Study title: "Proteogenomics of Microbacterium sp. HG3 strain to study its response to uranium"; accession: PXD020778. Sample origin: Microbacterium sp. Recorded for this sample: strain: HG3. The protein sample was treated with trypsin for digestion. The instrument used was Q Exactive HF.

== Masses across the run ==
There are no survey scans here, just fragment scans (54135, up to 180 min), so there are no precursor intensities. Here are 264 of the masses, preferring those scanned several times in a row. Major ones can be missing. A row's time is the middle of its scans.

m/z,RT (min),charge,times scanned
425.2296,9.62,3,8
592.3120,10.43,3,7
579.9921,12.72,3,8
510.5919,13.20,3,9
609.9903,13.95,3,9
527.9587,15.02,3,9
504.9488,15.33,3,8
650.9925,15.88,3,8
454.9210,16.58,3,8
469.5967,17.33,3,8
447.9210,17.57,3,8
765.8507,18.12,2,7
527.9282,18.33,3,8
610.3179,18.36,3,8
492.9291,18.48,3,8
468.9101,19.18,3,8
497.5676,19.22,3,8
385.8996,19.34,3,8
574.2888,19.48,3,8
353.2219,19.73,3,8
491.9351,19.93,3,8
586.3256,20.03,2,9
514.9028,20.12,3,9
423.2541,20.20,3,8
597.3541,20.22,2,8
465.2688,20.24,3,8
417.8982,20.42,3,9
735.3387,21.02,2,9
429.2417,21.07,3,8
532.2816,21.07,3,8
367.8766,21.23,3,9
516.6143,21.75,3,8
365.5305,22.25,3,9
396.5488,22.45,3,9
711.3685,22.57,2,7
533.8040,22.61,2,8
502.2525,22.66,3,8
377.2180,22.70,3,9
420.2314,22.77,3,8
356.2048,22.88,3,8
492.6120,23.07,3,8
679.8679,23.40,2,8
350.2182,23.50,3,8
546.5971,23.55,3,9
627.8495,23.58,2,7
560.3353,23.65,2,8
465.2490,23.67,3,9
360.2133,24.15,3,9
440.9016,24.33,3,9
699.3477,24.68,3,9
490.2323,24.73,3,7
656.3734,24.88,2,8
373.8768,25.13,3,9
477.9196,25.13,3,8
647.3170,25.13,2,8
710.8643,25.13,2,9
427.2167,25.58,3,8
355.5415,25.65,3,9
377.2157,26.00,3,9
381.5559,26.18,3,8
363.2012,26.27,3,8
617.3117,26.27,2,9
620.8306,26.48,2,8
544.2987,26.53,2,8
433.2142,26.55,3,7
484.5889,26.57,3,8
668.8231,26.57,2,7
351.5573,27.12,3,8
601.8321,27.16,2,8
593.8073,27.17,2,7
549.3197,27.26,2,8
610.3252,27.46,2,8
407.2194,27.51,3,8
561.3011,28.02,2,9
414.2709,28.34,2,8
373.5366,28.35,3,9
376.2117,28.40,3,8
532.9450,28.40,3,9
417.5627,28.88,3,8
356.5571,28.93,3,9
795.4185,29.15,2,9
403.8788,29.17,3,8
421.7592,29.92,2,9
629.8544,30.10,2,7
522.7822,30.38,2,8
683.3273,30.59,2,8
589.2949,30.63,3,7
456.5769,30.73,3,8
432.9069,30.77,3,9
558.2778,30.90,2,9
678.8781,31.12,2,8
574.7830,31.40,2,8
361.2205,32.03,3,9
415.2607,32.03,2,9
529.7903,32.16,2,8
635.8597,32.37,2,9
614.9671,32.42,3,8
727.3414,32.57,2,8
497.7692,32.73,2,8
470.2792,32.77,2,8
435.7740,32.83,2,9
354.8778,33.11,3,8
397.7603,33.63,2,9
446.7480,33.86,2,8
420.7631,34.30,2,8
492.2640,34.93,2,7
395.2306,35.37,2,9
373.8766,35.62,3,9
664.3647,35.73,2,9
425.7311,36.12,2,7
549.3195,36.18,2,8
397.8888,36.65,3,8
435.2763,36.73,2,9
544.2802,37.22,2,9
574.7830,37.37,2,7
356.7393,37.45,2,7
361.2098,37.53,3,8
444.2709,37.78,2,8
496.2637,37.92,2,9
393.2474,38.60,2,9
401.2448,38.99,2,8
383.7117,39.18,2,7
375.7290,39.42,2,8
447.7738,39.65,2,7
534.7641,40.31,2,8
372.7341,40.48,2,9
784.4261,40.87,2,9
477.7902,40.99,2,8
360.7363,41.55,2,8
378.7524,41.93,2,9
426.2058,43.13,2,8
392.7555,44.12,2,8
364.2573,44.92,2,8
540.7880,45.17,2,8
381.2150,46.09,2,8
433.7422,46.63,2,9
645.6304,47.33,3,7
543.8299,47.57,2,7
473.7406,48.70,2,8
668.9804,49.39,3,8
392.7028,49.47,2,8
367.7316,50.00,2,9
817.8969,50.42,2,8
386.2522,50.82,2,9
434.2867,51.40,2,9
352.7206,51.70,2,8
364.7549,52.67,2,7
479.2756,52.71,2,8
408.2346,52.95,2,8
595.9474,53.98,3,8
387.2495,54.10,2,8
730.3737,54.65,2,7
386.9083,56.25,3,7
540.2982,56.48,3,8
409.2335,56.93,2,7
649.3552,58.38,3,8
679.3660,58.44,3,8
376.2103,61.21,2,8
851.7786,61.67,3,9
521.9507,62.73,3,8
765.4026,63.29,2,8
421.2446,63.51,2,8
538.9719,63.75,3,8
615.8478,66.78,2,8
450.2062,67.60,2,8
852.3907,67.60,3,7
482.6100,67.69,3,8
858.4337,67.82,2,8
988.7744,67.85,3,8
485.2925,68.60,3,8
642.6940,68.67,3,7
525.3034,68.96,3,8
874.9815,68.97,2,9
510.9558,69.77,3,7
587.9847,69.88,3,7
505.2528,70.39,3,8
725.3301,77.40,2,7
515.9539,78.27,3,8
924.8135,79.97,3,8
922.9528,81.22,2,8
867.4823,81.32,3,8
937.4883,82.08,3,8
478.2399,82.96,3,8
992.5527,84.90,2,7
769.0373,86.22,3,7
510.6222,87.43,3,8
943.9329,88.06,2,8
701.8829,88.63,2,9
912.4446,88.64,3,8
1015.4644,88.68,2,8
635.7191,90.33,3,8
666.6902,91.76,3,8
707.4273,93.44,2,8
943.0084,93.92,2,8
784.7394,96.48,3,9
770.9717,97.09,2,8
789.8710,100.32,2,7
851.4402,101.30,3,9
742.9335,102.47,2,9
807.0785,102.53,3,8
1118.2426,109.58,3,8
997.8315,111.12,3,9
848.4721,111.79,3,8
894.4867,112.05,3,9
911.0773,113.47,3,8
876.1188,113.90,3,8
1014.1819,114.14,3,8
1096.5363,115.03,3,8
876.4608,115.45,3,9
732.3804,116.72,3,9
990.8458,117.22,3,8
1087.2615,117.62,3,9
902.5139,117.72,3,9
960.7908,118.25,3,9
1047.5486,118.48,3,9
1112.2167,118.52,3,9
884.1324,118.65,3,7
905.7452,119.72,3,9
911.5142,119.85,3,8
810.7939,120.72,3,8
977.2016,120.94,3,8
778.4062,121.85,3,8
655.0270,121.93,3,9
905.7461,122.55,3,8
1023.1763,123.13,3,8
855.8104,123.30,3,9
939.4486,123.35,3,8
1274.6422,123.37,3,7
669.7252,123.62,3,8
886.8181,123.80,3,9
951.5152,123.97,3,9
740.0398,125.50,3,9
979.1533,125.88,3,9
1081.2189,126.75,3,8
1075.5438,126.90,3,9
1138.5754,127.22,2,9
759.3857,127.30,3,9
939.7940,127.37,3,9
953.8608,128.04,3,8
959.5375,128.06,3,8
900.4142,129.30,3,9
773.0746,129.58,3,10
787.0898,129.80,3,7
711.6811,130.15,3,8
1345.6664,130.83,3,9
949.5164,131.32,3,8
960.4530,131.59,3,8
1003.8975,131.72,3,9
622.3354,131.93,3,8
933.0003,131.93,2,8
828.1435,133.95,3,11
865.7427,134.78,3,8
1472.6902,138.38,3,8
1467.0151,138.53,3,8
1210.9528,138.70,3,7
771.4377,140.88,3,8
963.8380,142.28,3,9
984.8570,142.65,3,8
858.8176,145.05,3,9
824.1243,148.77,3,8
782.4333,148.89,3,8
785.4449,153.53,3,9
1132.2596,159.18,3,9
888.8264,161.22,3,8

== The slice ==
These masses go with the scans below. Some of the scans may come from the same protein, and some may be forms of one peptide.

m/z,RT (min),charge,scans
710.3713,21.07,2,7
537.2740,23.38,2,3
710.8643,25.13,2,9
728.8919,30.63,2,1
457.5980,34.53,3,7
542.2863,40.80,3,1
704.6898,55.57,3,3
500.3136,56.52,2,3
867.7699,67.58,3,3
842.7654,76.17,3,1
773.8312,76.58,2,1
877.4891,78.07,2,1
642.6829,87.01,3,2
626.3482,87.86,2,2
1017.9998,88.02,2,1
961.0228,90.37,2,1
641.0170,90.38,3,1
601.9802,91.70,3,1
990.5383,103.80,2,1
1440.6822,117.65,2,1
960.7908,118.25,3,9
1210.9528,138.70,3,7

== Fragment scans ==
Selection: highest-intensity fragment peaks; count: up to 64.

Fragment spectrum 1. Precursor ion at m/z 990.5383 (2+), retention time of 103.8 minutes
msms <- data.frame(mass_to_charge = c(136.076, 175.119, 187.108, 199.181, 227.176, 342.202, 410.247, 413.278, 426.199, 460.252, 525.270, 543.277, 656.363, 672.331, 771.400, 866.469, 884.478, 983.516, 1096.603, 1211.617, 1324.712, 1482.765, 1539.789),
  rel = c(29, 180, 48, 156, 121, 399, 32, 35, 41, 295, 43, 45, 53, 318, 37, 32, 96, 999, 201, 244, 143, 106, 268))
Top candidate: ILDVGGTLDIPTLPDGIDR (prob. 0.99)
Peak annotations:
- y1, 175.12
- y4, 460.25
- y6, 672.33
- y9, 983.52
- y10, 1096.60
- y11, 1211.62
- y12, 1324.71
- y14, 1482.77
- y15, 1539.79
- b2, 227.18
- b3, 342.20
- b7, 656.36
- b9, 884.48
- b9-H2O, 866.47
- a2, 199.18

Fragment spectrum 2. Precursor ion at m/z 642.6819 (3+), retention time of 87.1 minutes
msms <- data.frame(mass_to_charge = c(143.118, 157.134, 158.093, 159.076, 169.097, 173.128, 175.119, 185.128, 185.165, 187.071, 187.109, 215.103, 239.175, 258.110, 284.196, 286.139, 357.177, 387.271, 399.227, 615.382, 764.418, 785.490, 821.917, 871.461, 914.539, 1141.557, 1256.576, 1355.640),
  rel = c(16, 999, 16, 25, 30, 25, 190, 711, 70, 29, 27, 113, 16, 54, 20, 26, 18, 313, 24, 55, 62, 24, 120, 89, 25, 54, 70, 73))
Top candidate: ALVDAADAEREGLLDVLR (prob. 0.90)
Peak annotations:
- y1, 175.12
- y3, 387.27
- y5, 615.38
- y7, 785.49
- y8, 914.54
- y14++, 764.42
- y15++, 821.92
- y16++, 871.46
- b2, 185.13
- b3, 284.20
- b4, 399.23
- b11, 1141.56
- y1-NH3, 158.09
- a2, 157.13
- internal-DA-CO, 159.08
- internal-DA, 187.07
- internal-VD-CO, 187.11
- internal-VD, 215.10
- internal-DAA, 258.11
- internal-VDA, 286.14
- internal-VDAA, 357.18

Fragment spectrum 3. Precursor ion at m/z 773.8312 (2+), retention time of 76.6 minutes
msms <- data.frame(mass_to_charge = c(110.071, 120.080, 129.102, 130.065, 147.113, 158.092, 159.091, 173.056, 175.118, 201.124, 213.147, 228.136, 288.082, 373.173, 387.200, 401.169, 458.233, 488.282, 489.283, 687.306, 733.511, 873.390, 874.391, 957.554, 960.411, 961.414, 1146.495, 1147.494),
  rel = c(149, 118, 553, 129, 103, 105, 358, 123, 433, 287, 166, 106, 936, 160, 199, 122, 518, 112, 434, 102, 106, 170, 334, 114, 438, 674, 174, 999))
Top candidate: GDDIWSWNDAPRD (prob. 0.99)
From: a variant or close relative of SDR family oxidoreductase (F6W70_16630, A0AAD3ZXS6, Microbacterium maritypicum)
Peak annotations:
- y3, 387.20
- y4, 458.23
- y6, 687.31
- y7, 873.39
- y8, 960.41
- y9, 1146.50
- b2, 173.06
- b3, 288.08
- b4, 401.17
- a4, 373.17
- imm W, 159.09

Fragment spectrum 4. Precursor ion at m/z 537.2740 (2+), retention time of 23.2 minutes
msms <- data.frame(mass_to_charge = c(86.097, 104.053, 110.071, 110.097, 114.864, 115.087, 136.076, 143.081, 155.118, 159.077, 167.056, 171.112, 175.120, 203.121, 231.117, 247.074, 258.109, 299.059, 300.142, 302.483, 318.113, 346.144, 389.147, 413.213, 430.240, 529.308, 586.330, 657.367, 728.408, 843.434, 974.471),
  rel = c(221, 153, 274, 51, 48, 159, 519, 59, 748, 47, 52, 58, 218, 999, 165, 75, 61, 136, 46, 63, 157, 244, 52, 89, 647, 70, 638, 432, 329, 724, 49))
Top candidate: VMDAAGVPTGR (prob. 0.99)
From: Phosphoribosylamine--glycine ligase (purD, A0A4Y4B4H3, Microbacterium maritypicum)
Peak annotations:
- y1, 175.12
- y4, 430.24
- y5, 529.31
- y6, 586.33
- y7, 657.37
- y8, 728.41
- y9, 843.43
- y10, 974.47
- b2, 231.12
- b3, 346.14
- y4-NH3, 413.21
- a2, 203.12
- internal-AA-CO, 115.09
- internal-AA, 143.08
- internal-TG, 159.08
- internal-MD, 247.07
- internal-DAA, 258.11
- internal-MDA, 318.11
- internal-MDAA, 389.15
- imm M, 104.05

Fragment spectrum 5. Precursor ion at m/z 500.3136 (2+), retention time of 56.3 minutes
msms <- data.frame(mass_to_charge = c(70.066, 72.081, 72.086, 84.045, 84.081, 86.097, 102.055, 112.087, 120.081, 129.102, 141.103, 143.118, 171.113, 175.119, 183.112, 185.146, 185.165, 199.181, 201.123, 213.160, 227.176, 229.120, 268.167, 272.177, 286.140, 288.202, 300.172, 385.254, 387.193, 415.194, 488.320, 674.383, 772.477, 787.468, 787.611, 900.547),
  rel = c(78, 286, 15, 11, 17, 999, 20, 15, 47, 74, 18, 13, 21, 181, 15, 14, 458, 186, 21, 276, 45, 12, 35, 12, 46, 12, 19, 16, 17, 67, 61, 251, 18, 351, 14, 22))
Top candidate: VLLGETVLR (prob. 0.99)
Peak annotations:
- y1, 175.12
- y2, 288.20
- y4, 488.32
- y6, 674.38
- y7, 787.47
- y8, 900.55
- b2, 213.16
- a2, 185.17
- internal-LG-CO, 143.12
- internal-LG, 171.11
- internal-TV-H2O, 183.11
- internal-LL-CO, 199.18
- internal-TV, 201.12
- internal-LL, 227.18
- imm V, 72.08
- imm E-H2O, 84.05
- imm L/I, 86.10
- imm E, 102.06
- imm R-NH3, 112.09

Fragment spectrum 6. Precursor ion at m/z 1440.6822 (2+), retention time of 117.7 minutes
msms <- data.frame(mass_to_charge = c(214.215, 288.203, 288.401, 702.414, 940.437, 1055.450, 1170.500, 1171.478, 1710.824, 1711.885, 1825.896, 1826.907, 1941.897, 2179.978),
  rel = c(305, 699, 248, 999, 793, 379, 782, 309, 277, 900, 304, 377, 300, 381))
Top candidate: ERELPEADDDFAQIASEFDTIAELR (prob. 0.60)
From: Trigger factor (tig, A0AAD3X5Z6, Microbacterium maritypicum), if the peptide is right
Peak annotations:
- y2, 288.20
- y6, 702.41
- y16, 1825.90
- b8, 940.44
- b10, 1170.50
- y16 M+1, 1826.91

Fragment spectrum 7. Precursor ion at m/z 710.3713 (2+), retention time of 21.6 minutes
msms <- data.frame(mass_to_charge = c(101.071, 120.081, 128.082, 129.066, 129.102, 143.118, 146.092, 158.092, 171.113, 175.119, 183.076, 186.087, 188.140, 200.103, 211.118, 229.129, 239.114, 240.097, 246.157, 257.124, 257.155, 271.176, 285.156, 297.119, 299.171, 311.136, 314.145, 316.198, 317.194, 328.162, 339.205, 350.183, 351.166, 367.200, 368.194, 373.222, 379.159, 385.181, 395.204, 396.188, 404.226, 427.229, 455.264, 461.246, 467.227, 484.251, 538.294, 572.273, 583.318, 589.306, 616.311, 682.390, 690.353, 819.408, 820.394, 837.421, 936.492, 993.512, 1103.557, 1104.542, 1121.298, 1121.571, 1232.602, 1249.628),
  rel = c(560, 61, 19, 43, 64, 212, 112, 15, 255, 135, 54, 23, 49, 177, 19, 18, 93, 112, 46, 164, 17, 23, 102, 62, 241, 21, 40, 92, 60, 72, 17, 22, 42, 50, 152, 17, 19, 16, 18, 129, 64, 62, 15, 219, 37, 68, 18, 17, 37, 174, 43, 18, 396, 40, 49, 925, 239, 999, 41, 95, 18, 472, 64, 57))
Top candidate: VAQQGVFTQGSAAR (prob. 0.99)
From: Trigger factor (tig, A0AAD3X5Z6, Microbacterium maritypicum)
Peak annotations:
- y1, 175.12
- y2, 246.16
- y3, 317.19
- y4, 404.23
- y5, 461.25
- y6, 589.31
- y7, 690.35
- y8, 837.42
- y9, 936.49
- y10, 993.51
- y11, 1121.57
- y12, 1249.63
- b2, 171.11
- b3, 299.17
- b4, 427.23
- b5, 484.25
- b6, 583.32
- b11, 1103.56
- y1-NH3, 158.09
- y2-NH3, 229.13
- y6-NH3, 572.27
- y8-H2O, 819.41
- y8-NH3, 820.39
- y11-NH3, 1104.54
- y12-NH3, 1232.60
- y12-H2O++, 616.31
- b5-NH3, 467.23
- a2, 143.12
- a3, 271.18
- internal-QG, 186.09
- internal-AQ, 200.10
- internal-QQ, 257.12
- internal-QGV, 285.16
- internal-QQG, 314.15
- internal-AQQ, 328.16
- internal-AQQG, 385.18
- imm Q, 101.07
- imm F, 120.08

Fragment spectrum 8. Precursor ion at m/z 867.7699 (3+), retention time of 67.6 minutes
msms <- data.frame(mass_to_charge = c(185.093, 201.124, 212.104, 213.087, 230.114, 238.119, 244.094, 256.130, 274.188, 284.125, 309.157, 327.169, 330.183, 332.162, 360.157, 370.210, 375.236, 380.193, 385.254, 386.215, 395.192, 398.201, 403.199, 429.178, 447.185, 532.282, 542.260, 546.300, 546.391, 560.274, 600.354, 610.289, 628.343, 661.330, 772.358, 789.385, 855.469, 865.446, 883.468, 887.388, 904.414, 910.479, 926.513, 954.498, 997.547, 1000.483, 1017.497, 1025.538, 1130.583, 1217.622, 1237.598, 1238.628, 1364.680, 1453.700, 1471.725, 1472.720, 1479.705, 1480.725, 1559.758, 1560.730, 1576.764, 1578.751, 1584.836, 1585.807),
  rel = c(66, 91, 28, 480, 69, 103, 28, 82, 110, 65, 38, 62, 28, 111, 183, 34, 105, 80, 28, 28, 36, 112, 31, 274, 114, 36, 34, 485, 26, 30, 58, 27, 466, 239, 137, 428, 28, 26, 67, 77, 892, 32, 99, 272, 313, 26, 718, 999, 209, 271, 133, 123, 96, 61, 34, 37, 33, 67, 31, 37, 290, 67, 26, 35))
Top candidate: TQRLEPGTAAPDFSLLDQDGNTVR (prob. 0.99)
Peak annotations:
- y2, 274.19
- y3, 375.24
- y5, 546.30
- y6, 661.33
- y7, 789.39
- y7++, 395.19
- y8, 904.41
- y9, 1017.50
- y10, 1130.58
- y11, 1217.62
- y12, 1364.68
- y13, 1479.71
- y14, 1576.76
- b2, 230.11
- b3, 386.22
- b5, 628.34
- b8, 883.47
- b9, 954.50
- b10, 1025.54
- b14, 1471.73
- y7-NH3, 772.36
- y8-NH3, 887.39
- b2-H2O, 212.10
- b2-NH3, 213.09
- b8-H2O, 865.45
- b14-H2O, 1453.70
- a8, 855.47
- a10, 997.55
- internal-SL, 201.12
- internal-PGT-H2O, 238.12
- internal-DQ, 244.09
- internal-PGT, 256.13
- internal-EPG, 284.13
- internal-PGTA, 327.17
- internal-PDF, 360.16
- internal-PGTAA, 398.20
- internal-PDFS, 447.19
- internal-PDFSL, 560.27
- b14 M+1, 1472.72

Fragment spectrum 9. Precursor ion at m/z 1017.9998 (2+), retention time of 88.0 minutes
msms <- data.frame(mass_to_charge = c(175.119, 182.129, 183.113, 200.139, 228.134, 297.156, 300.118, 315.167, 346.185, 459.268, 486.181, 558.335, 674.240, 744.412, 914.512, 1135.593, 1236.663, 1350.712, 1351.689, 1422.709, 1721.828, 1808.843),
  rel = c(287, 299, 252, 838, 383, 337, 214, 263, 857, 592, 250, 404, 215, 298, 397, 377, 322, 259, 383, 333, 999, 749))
Top candidate: QVSPSDADTGYGLWVLGNR (prob. 0.90)
Peak annotations:
- y1, 175.12
- y3, 346.19
- y4, 459.27
- y5, 558.34
- y6, 744.41
- y8, 914.51
- b2, 228.13
- b3, 315.17
- b3-H2O, 297.16
- a2, 200.14
- internal-PSD, 300.12
- internal-PSDAD, 486.18

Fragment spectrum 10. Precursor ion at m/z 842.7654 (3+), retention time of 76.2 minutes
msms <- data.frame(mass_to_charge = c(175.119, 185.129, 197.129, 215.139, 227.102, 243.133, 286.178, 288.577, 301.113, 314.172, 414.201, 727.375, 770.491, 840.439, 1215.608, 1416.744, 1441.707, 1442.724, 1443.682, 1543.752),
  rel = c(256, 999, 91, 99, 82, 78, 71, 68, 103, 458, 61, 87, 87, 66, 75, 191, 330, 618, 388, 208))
Top candidate: ALEIGDQLAVTAEGGFLNYSSSKR (prob. 0.90)
From: SDR family oxidoreductase (F6W70_16630, A0AAD3ZXS6, Microbacterium maritypicum)
Peak annotations:
- y1, 175.12
- y11, 1215.61
- b2, 185.13
- b3, 314.17
- b7, 727.38
- b8, 840.44
- a3, 286.18
- internal-LE-CO, 215.14
- internal-LE, 243.13
- internal-GDQ, 301.11
- internal-IGDQ, 414.20

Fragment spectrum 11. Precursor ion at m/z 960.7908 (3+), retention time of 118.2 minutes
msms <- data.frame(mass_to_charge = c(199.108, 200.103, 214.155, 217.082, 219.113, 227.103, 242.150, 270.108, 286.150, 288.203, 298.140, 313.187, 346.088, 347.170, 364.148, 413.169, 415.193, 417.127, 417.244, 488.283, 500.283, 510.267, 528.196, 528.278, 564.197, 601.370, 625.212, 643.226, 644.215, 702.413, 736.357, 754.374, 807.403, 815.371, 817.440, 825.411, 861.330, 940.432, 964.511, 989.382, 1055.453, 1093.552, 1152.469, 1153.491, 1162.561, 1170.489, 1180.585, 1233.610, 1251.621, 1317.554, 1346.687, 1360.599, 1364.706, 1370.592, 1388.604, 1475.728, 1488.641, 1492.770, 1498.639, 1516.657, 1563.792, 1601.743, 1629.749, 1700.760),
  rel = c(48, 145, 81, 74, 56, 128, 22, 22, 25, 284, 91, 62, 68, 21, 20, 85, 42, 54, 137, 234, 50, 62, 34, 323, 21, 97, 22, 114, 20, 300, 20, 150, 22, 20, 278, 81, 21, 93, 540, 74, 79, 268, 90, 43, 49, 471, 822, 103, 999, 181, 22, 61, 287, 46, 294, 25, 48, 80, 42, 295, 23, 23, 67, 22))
Top candidate: ERELPEADDDFAQIASEFDTIAELR (prob. 0.99)
From: Trigger factor (tig, A0AAD3X5Z6, Microbacterium maritypicum)
Peak annotations:
- y2, 288.20
- y3, 417.24
- y4, 488.28
- y5, 601.37
- y6, 702.41
- y7, 817.44
- y8, 964.51
- y9, 1093.55
- y10, 1180.59
- y11, 1251.62
- y12, 1364.71
- y13, 1492.77
- y14, 1563.79
- b2, 286.15
- b3, 415.19
- b4, 528.28
- b6, 754.37
- b7, 825.41
- b8, 940.43
- b9, 1055.45
- b10, 1170.49
- b11, 1317.55
- b12, 1388.60
- b13, 1516.66
- b14, 1629.75
- b14++, 815.37
- b15, 1700.76
- y10-H2O, 1162.56
- y12-H2O, 1346.69
- y13-NH3, 1475.73
- b4-H2O, 510.27
- b6-H2O, 736.36
- b7-H2O, 807.40
- b10-H2O, 1152.47
- b12-H2O, 1370.59
- b13-H2O, 1498.64
- a4, 500.28
- a12, 1360.60
- a14, 1601.74
- internal-PE-CO, 199.11
- internal-AQ, 200.10
- internal-QI-CO, 214.16
- internal-SE, 217.08
- internal-FA, 219.11
- internal-PE, 227.10
- internal-QI, 242.15
- internal-PEA, 298.14
- internal-AQI, 313.19
- internal-DDD, 346.09
- internal-FAQ, 347.17
- internal-SEF, 364.15
- internal-PEAD, 413.17
- internal-ADDD, 417.13
- internal-PEADD, 528.20

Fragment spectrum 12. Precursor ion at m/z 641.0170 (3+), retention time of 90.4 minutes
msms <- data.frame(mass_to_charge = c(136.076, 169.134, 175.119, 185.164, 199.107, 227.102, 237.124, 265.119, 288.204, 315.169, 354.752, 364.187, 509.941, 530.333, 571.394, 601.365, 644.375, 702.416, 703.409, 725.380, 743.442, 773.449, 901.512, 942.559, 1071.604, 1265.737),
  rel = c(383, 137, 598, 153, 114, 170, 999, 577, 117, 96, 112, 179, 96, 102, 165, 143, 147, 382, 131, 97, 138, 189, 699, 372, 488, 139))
Top candidate: TYVVTGAASGIGAATAELLR (prob. 0.99)
From: SDR family oxidoreductase (F6W70_16630, A0AAD3ZXS6, Microbacterium maritypicum)
Peak annotations:
- y1, 175.12
- y2, 288.20
- y4, 530.33
- y5, 601.37
- y6, 702.42
- y7, 773.45
- y9, 901.51
- y11, 1071.60
- b2, 265.12
- b3, 364.19
- a2, 237.12
- internal-SGIG, 315.17
- imm Y, 136.08

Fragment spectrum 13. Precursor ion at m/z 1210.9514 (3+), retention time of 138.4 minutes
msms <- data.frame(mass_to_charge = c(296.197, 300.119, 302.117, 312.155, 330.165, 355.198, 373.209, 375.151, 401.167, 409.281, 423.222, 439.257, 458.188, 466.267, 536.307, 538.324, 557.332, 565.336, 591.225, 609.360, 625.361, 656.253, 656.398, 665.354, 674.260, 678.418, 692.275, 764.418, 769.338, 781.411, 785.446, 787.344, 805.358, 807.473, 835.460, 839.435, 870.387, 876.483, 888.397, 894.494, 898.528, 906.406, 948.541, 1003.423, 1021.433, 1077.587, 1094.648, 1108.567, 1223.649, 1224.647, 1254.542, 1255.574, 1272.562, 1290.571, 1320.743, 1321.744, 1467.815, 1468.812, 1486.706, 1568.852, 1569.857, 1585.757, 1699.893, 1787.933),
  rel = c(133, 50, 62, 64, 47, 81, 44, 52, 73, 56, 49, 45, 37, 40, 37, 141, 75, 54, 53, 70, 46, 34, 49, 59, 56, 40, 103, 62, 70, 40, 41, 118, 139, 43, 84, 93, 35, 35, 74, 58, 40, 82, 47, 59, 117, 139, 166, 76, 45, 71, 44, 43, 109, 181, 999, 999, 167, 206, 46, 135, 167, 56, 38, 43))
Top candidate: unassigned

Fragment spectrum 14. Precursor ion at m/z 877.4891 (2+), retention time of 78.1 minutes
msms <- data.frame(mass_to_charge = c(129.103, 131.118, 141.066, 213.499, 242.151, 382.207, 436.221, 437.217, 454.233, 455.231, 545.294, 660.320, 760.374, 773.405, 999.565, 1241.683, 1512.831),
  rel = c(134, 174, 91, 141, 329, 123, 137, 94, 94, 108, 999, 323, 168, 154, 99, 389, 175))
Top candidate: LQGTLGANLLIDPATEK (prob. 0.90)
From: Aldehyde dehydrogenase family protein (PWF71_02955, A0AAJ5VCD5, Microbacterium maritypicum)
Peak annotations:
- y5, 545.29
- y6, 660.32
- y7, 773.41
- y9, 999.57
- y12, 1241.68
- y15, 1512.83
- b2, 242.15
- y1-H2O, 129.10
- b4-H2O, 382.21

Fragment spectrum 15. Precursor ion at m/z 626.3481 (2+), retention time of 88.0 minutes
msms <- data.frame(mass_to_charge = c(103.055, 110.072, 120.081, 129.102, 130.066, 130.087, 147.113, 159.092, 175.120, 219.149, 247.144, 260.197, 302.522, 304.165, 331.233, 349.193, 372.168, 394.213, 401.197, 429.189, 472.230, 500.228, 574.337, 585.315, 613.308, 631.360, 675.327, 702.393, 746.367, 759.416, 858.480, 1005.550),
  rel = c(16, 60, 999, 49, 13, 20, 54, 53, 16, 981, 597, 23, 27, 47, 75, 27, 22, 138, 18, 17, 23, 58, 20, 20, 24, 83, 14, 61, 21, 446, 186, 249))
Top candidate: FVFVGAGGWALK (prob. 0.99)
From: Probable malate:quinone oxidoreductase (mqo, A0A4Y4B1B1, Microbacterium maritypicum)
Peak annotations:
- y1, 147.11
- y2, 260.20
- y3, 331.23
- y5, 574.34
- y6, 631.36
- y7, 702.39
- y8, 759.42
- y9, 858.48
- y10, 1005.55
- b2, 247.14
- b3, 394.21
- y1-H2O, 129.10
- y1-NH3, 130.09
- a2, 219.15
- internal-FVG, 304.17
- internal-AGGW, 372.17
- imm F, 120.08
- imm W, 159.09

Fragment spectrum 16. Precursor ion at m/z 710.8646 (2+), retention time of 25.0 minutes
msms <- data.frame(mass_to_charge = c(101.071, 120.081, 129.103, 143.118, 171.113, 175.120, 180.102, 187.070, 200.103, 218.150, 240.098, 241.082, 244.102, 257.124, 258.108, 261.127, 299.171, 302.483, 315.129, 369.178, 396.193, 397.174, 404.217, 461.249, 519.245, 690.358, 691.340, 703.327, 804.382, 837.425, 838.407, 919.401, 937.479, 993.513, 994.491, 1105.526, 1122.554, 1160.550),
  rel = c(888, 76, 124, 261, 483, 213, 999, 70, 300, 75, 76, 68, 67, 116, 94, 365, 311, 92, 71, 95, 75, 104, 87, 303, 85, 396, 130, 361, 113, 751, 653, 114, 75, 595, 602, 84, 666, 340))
Against scan 7, this peptide measures about 0.99 Da heavier. Recurring here: scan 7's b2, b3, y1 and y5. Shifted by that mass: scan 7's y7 to 691.34, y8 to 838.41, y9 to 937.48, y10 to 994.49, y11 to 1122.55.
Top candidate: VAQQGVFTQ[Deamidated]GSAAR (prob. 0.85); alternatively VAQQ[Deamidated]GVFTQGSAAR (prob. 0.10)
Localization is not certain.
From: Trigger factor (tig, A0AAD3X5Z6, Microbacterium maritypicum)
Peak annotations (best match):
- y1, 175.12
- y5, 461.25
- y7, 691.34
- y8, 838.41
- y9, 937.48
- y10, 994.49
- y11, 1122.55
- b2, 171.11
- b3, 299.17
- y11-NH3, 1105.53
- a2, 143.12
- imm Q, 101.07
- imm F, 120.08

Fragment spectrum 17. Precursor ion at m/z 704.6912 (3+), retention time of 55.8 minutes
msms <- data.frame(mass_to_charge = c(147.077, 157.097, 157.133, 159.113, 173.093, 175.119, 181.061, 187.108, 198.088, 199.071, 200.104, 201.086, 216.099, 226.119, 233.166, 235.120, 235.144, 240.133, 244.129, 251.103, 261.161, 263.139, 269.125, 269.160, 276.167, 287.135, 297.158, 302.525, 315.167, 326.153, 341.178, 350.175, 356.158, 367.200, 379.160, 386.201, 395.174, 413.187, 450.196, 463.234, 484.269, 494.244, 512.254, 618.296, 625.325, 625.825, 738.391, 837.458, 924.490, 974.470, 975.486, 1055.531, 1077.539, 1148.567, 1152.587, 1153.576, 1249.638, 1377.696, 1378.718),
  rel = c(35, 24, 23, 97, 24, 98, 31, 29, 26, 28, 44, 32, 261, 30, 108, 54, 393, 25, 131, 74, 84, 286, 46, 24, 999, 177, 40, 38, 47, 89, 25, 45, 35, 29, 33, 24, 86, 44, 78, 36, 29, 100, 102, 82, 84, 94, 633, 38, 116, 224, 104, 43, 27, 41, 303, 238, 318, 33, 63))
Top candidate: VYSQASVGAPPMSVPHLDTR (prob. 0.99)
From: Probable malate:quinone oxidoreductase (mqo, A0A4Y4B1B1, Microbacterium maritypicum)
Peak annotations:
- y1, 175.12
- y2, 276.17
- y6, 738.39
- y7, 837.46
- y8, 924.49
- y9, 1055.53
- y10, 1152.59
- y11, 1249.64
- y11++, 625.33
- y13, 1377.70
- b2, 263.14
- b3, 350.18
- y4-NH3++, 244.13
- b6-H2O, 618.30
- a2, 235.14
- internal-VG, 157.10
- internal-SV-CO, 159.11
- internal-SV, 187.11
- internal-SQ-H2O, 198.09
- internal-QA, 200.10
- internal-SQ, 216.10
- internal-GAP, 226.12
- internal-PH, 235.12
- internal-YS, 251.10
- internal-SQA-H2O, 269.13
- internal-SQA, 287.14
- internal-ASVG, 315.17
- internal-PPM, 326.15
- internal-YSQ, 379.16
- internal-QASV, 386.20
- internal-PPMS, 413.19
- internal-YSQA, 450.20
- internal-PHLD, 463.23
- internal-PPMSV, 512.25
- y11++ M+1, 625.83

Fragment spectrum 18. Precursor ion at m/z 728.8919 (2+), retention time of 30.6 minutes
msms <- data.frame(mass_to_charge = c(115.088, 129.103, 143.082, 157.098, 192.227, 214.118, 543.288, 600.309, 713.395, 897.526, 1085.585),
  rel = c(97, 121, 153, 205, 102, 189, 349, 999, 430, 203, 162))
Top candidate: VGAGSTSALIGPNGAGK (prob. 0.90)
From: ABC-F family ATP-binding cassette domain-containing protein (F6W70_14250, A0AAD3X1K7, Microbacterium maritypicum)
Peak annotations:
- y6, 543.29
- y7, 600.31
- y8, 713.40
- y10, 897.53
- y12, 1085.59
- b2, 157.10
- a2, 129.10

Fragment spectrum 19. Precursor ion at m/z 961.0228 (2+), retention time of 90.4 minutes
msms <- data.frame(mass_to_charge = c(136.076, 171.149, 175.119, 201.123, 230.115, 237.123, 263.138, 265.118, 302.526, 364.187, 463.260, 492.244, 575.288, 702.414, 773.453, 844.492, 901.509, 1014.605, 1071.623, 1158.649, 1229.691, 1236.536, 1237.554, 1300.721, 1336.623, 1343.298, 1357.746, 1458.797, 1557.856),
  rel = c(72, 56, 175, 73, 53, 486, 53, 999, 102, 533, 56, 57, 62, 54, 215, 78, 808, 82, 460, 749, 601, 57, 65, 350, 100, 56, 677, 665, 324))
Same neutral mass as scan 12, at another charge and at about the same time. Shared peaks include that scan's b2, b3, y1, y6, y7, y9 and y11.
Top candidate: TYVVTGAASGIGAATAELLR (prob. 0.99)
From: SDR family oxidoreductase (F6W70_16630, A0AAD3ZXS6, Microbacterium maritypicum)
Peak annotations:
- y1, 175.12
- y6, 702.41
- y7, 773.45
- y8, 844.49
- y9, 901.51
- y10, 1014.61
- y11, 1071.62
- y12, 1158.65
- y13, 1229.69
- y14, 1300.72
- y15, 1357.75
- y16, 1458.80
- y17, 1557.86
- b2, 265.12
- b3, 364.19
- b4, 463.26
- a2, 237.12
- internal-VT, 201.12
- internal-TGA, 230.12
- internal-YV, 263.14
- imm Y, 136.08

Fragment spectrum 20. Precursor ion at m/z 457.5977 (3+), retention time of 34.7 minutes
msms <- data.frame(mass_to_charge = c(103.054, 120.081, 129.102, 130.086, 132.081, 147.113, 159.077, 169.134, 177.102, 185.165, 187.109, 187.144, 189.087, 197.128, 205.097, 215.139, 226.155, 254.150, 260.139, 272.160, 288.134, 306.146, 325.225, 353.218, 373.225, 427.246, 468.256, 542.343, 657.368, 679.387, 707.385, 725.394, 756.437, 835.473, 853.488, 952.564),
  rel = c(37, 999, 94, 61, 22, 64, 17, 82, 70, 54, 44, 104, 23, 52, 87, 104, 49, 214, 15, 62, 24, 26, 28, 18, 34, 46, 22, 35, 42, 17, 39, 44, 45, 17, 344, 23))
Top candidate: FGTLVPVDRPAAK (prob. 0.99)
From: Trigger factor (tig, A0AAD3X5Z6, Microbacterium maritypicum)
Peak annotations:
- y1, 147.11
- y5, 542.34
- y6, 657.37
- y7, 756.44
- y8, 853.49
- y8++, 427.25
- y9, 952.56
- b2, 205.10
- b3, 306.15
- y1-H2O, 129.10
- y1-NH3, 130.09
- y3-NH3, 272.16
- y8-H2O, 835.47
- b3-H2O, 288.13
- a2, 177.10
- internal-GT, 159.08
- internal-VP-CO, 169.13
- internal-TL-CO, 187.14
- internal-VP, 197.13
- internal-TL, 215.14
- internal-PVDR, 468.26
- imm F, 120.08

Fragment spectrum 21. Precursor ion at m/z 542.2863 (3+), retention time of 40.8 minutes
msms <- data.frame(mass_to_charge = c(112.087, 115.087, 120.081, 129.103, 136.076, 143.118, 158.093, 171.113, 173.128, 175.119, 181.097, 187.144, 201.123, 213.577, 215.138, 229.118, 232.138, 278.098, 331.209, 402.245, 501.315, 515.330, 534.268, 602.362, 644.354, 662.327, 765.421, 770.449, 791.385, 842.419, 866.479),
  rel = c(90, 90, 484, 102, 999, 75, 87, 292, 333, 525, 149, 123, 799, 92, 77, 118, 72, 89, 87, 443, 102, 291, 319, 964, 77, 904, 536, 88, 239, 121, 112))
Top candidate: FRTEQPTYSILNR (prob. 0.99)
Peak annotations:
- y1, 175.12
- y3, 402.25
- y4, 515.33
- y5, 602.36
- y6, 765.42
- y7, 866.48
- b4, 534.27
- b5, 662.33
- y1-NH3, 158.09
- b7-H2O, 842.42
- internal-SI-CO, 173.13
- internal-SI, 201.12
- imm R-NH3, 112.09
- imm F, 120.08
- imm Y, 136.08

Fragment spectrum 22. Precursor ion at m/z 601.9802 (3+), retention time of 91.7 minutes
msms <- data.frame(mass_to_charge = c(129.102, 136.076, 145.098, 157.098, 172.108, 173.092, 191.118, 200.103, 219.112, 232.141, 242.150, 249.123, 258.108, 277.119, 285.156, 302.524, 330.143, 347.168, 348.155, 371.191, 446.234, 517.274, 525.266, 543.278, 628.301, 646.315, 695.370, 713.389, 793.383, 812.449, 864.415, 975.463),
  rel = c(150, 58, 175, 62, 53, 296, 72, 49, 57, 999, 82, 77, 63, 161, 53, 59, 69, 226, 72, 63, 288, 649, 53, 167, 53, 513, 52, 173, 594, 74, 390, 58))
Top candidate: TAIQEIGVQAFEAVDGR (prob. 0.99)
Peak annotations:
- y2, 232.14
- y3, 347.17
- y4, 446.23
- y5, 517.27
- y6, 646.32
- y7, 793.38
- y8, 864.42
- b2, 173.09
- b5, 543.28
- b7, 713.39
- b8, 812.45
- y3-NH3, 330.14
- y6-H2O, 628.30
- y9-NH3, 975.46
- b5-H2O, 525.27
- b7-H2O, 695.37
- a2, 145.10
- internal-GV-CO, 129.10
- internal-GV, 157.10
- internal-QA-CO, 172.11
- internal-AF-CO, 191.12
- internal-QA, 200.10
- internal-AF, 219.11
- internal-IQ, 242.15
- internal-FE-CO, 249.12
- internal-QE, 258.11
- internal-FE, 277.12
- internal-GVQ, 285.16
- internal-AFE, 348.16
- internal-IQE, 371.19

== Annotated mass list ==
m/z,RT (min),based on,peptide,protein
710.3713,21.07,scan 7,VAQQGVFTQGSAAR,tig
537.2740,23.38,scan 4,VMDAAGVPTGR,purD
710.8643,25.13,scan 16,VAQQGVFTQ[Deamidated]GSAAR (site uncertain),tig
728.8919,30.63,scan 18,VGAGSTSALIGPNGAGK,ABC-F family ATP-binding cassette domain-containing protein (A0AAD3X1K7)
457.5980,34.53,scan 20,FGTLVPVDRPAAK,tig
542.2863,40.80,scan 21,FRTEQPTYSILNR,-
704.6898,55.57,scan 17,VYSQASVGAPPMSVPHLDTR,mqo
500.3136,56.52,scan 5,VLLGETVLR,-
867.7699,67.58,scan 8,TQRLEPGTAAPDFSLLDQDGNTVR,-
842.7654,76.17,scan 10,ALEIGDQLAVTAEGGFLNYSSSKR,SDR family oxidoreductase (A0AAD3ZXS6)
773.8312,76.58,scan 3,GDDIWSWNDAPRD,a variant or close relative of SDR family oxidoreductase (A0AAD3ZXS6)
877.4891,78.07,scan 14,LQGTLGANLLIDPATEK,Aldehyde dehydrogenase family protein (A0AAJ5VCD5)
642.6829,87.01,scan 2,ALVDAADAEREGLLDVLR,-
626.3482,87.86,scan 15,FVFVGAGGWALK,mqo
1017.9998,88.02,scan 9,QVSPSDADTGYGLWVLGNR,-
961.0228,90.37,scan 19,TYVVTGAASGIGAATAELLR,SDR family oxidoreductase (A0AAD3ZXS6)
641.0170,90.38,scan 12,TYVVTGAASGIGAATAELLR,SDR family oxidoreductase (A0AAD3ZXS6)
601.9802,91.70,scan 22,TAIQEIGVQAFEAVDGR,-
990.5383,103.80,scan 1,ILDVGGTLDIPTLPDGIDR,-
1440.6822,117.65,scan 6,ERELPEADDDFAQIASEFDTIAELR (uncertain),"tig, if the peptide is right"
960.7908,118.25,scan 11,ERELPEADDDFAQIASEFDTIAELR,tig
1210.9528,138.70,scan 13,unknown,-

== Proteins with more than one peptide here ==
- Scans 3, 10, 12 and 19: 3 peptides of SDR family oxidoreductase (F6W70_16630, A0AAD3ZXS6, Microbacterium maritypicum) or of its close relatives.
- Scans 7, 11, 16 and 20: 3 peptides of Trigger factor (tig, A0AAD3X5Z6, Microbacterium maritypicum). These scans cover residues 154-166, 242-266 and 273-286 of its 489 residues. Scan 6 may belong here too.
- Scans 15 and 17: 2 peptides of Probable malate:quinone oxidoreductase (mqo, A0A4Y4B1B1, Microbacterium maritypicum). These scans cover residues 235-246 and 284-303 of its 490 residues.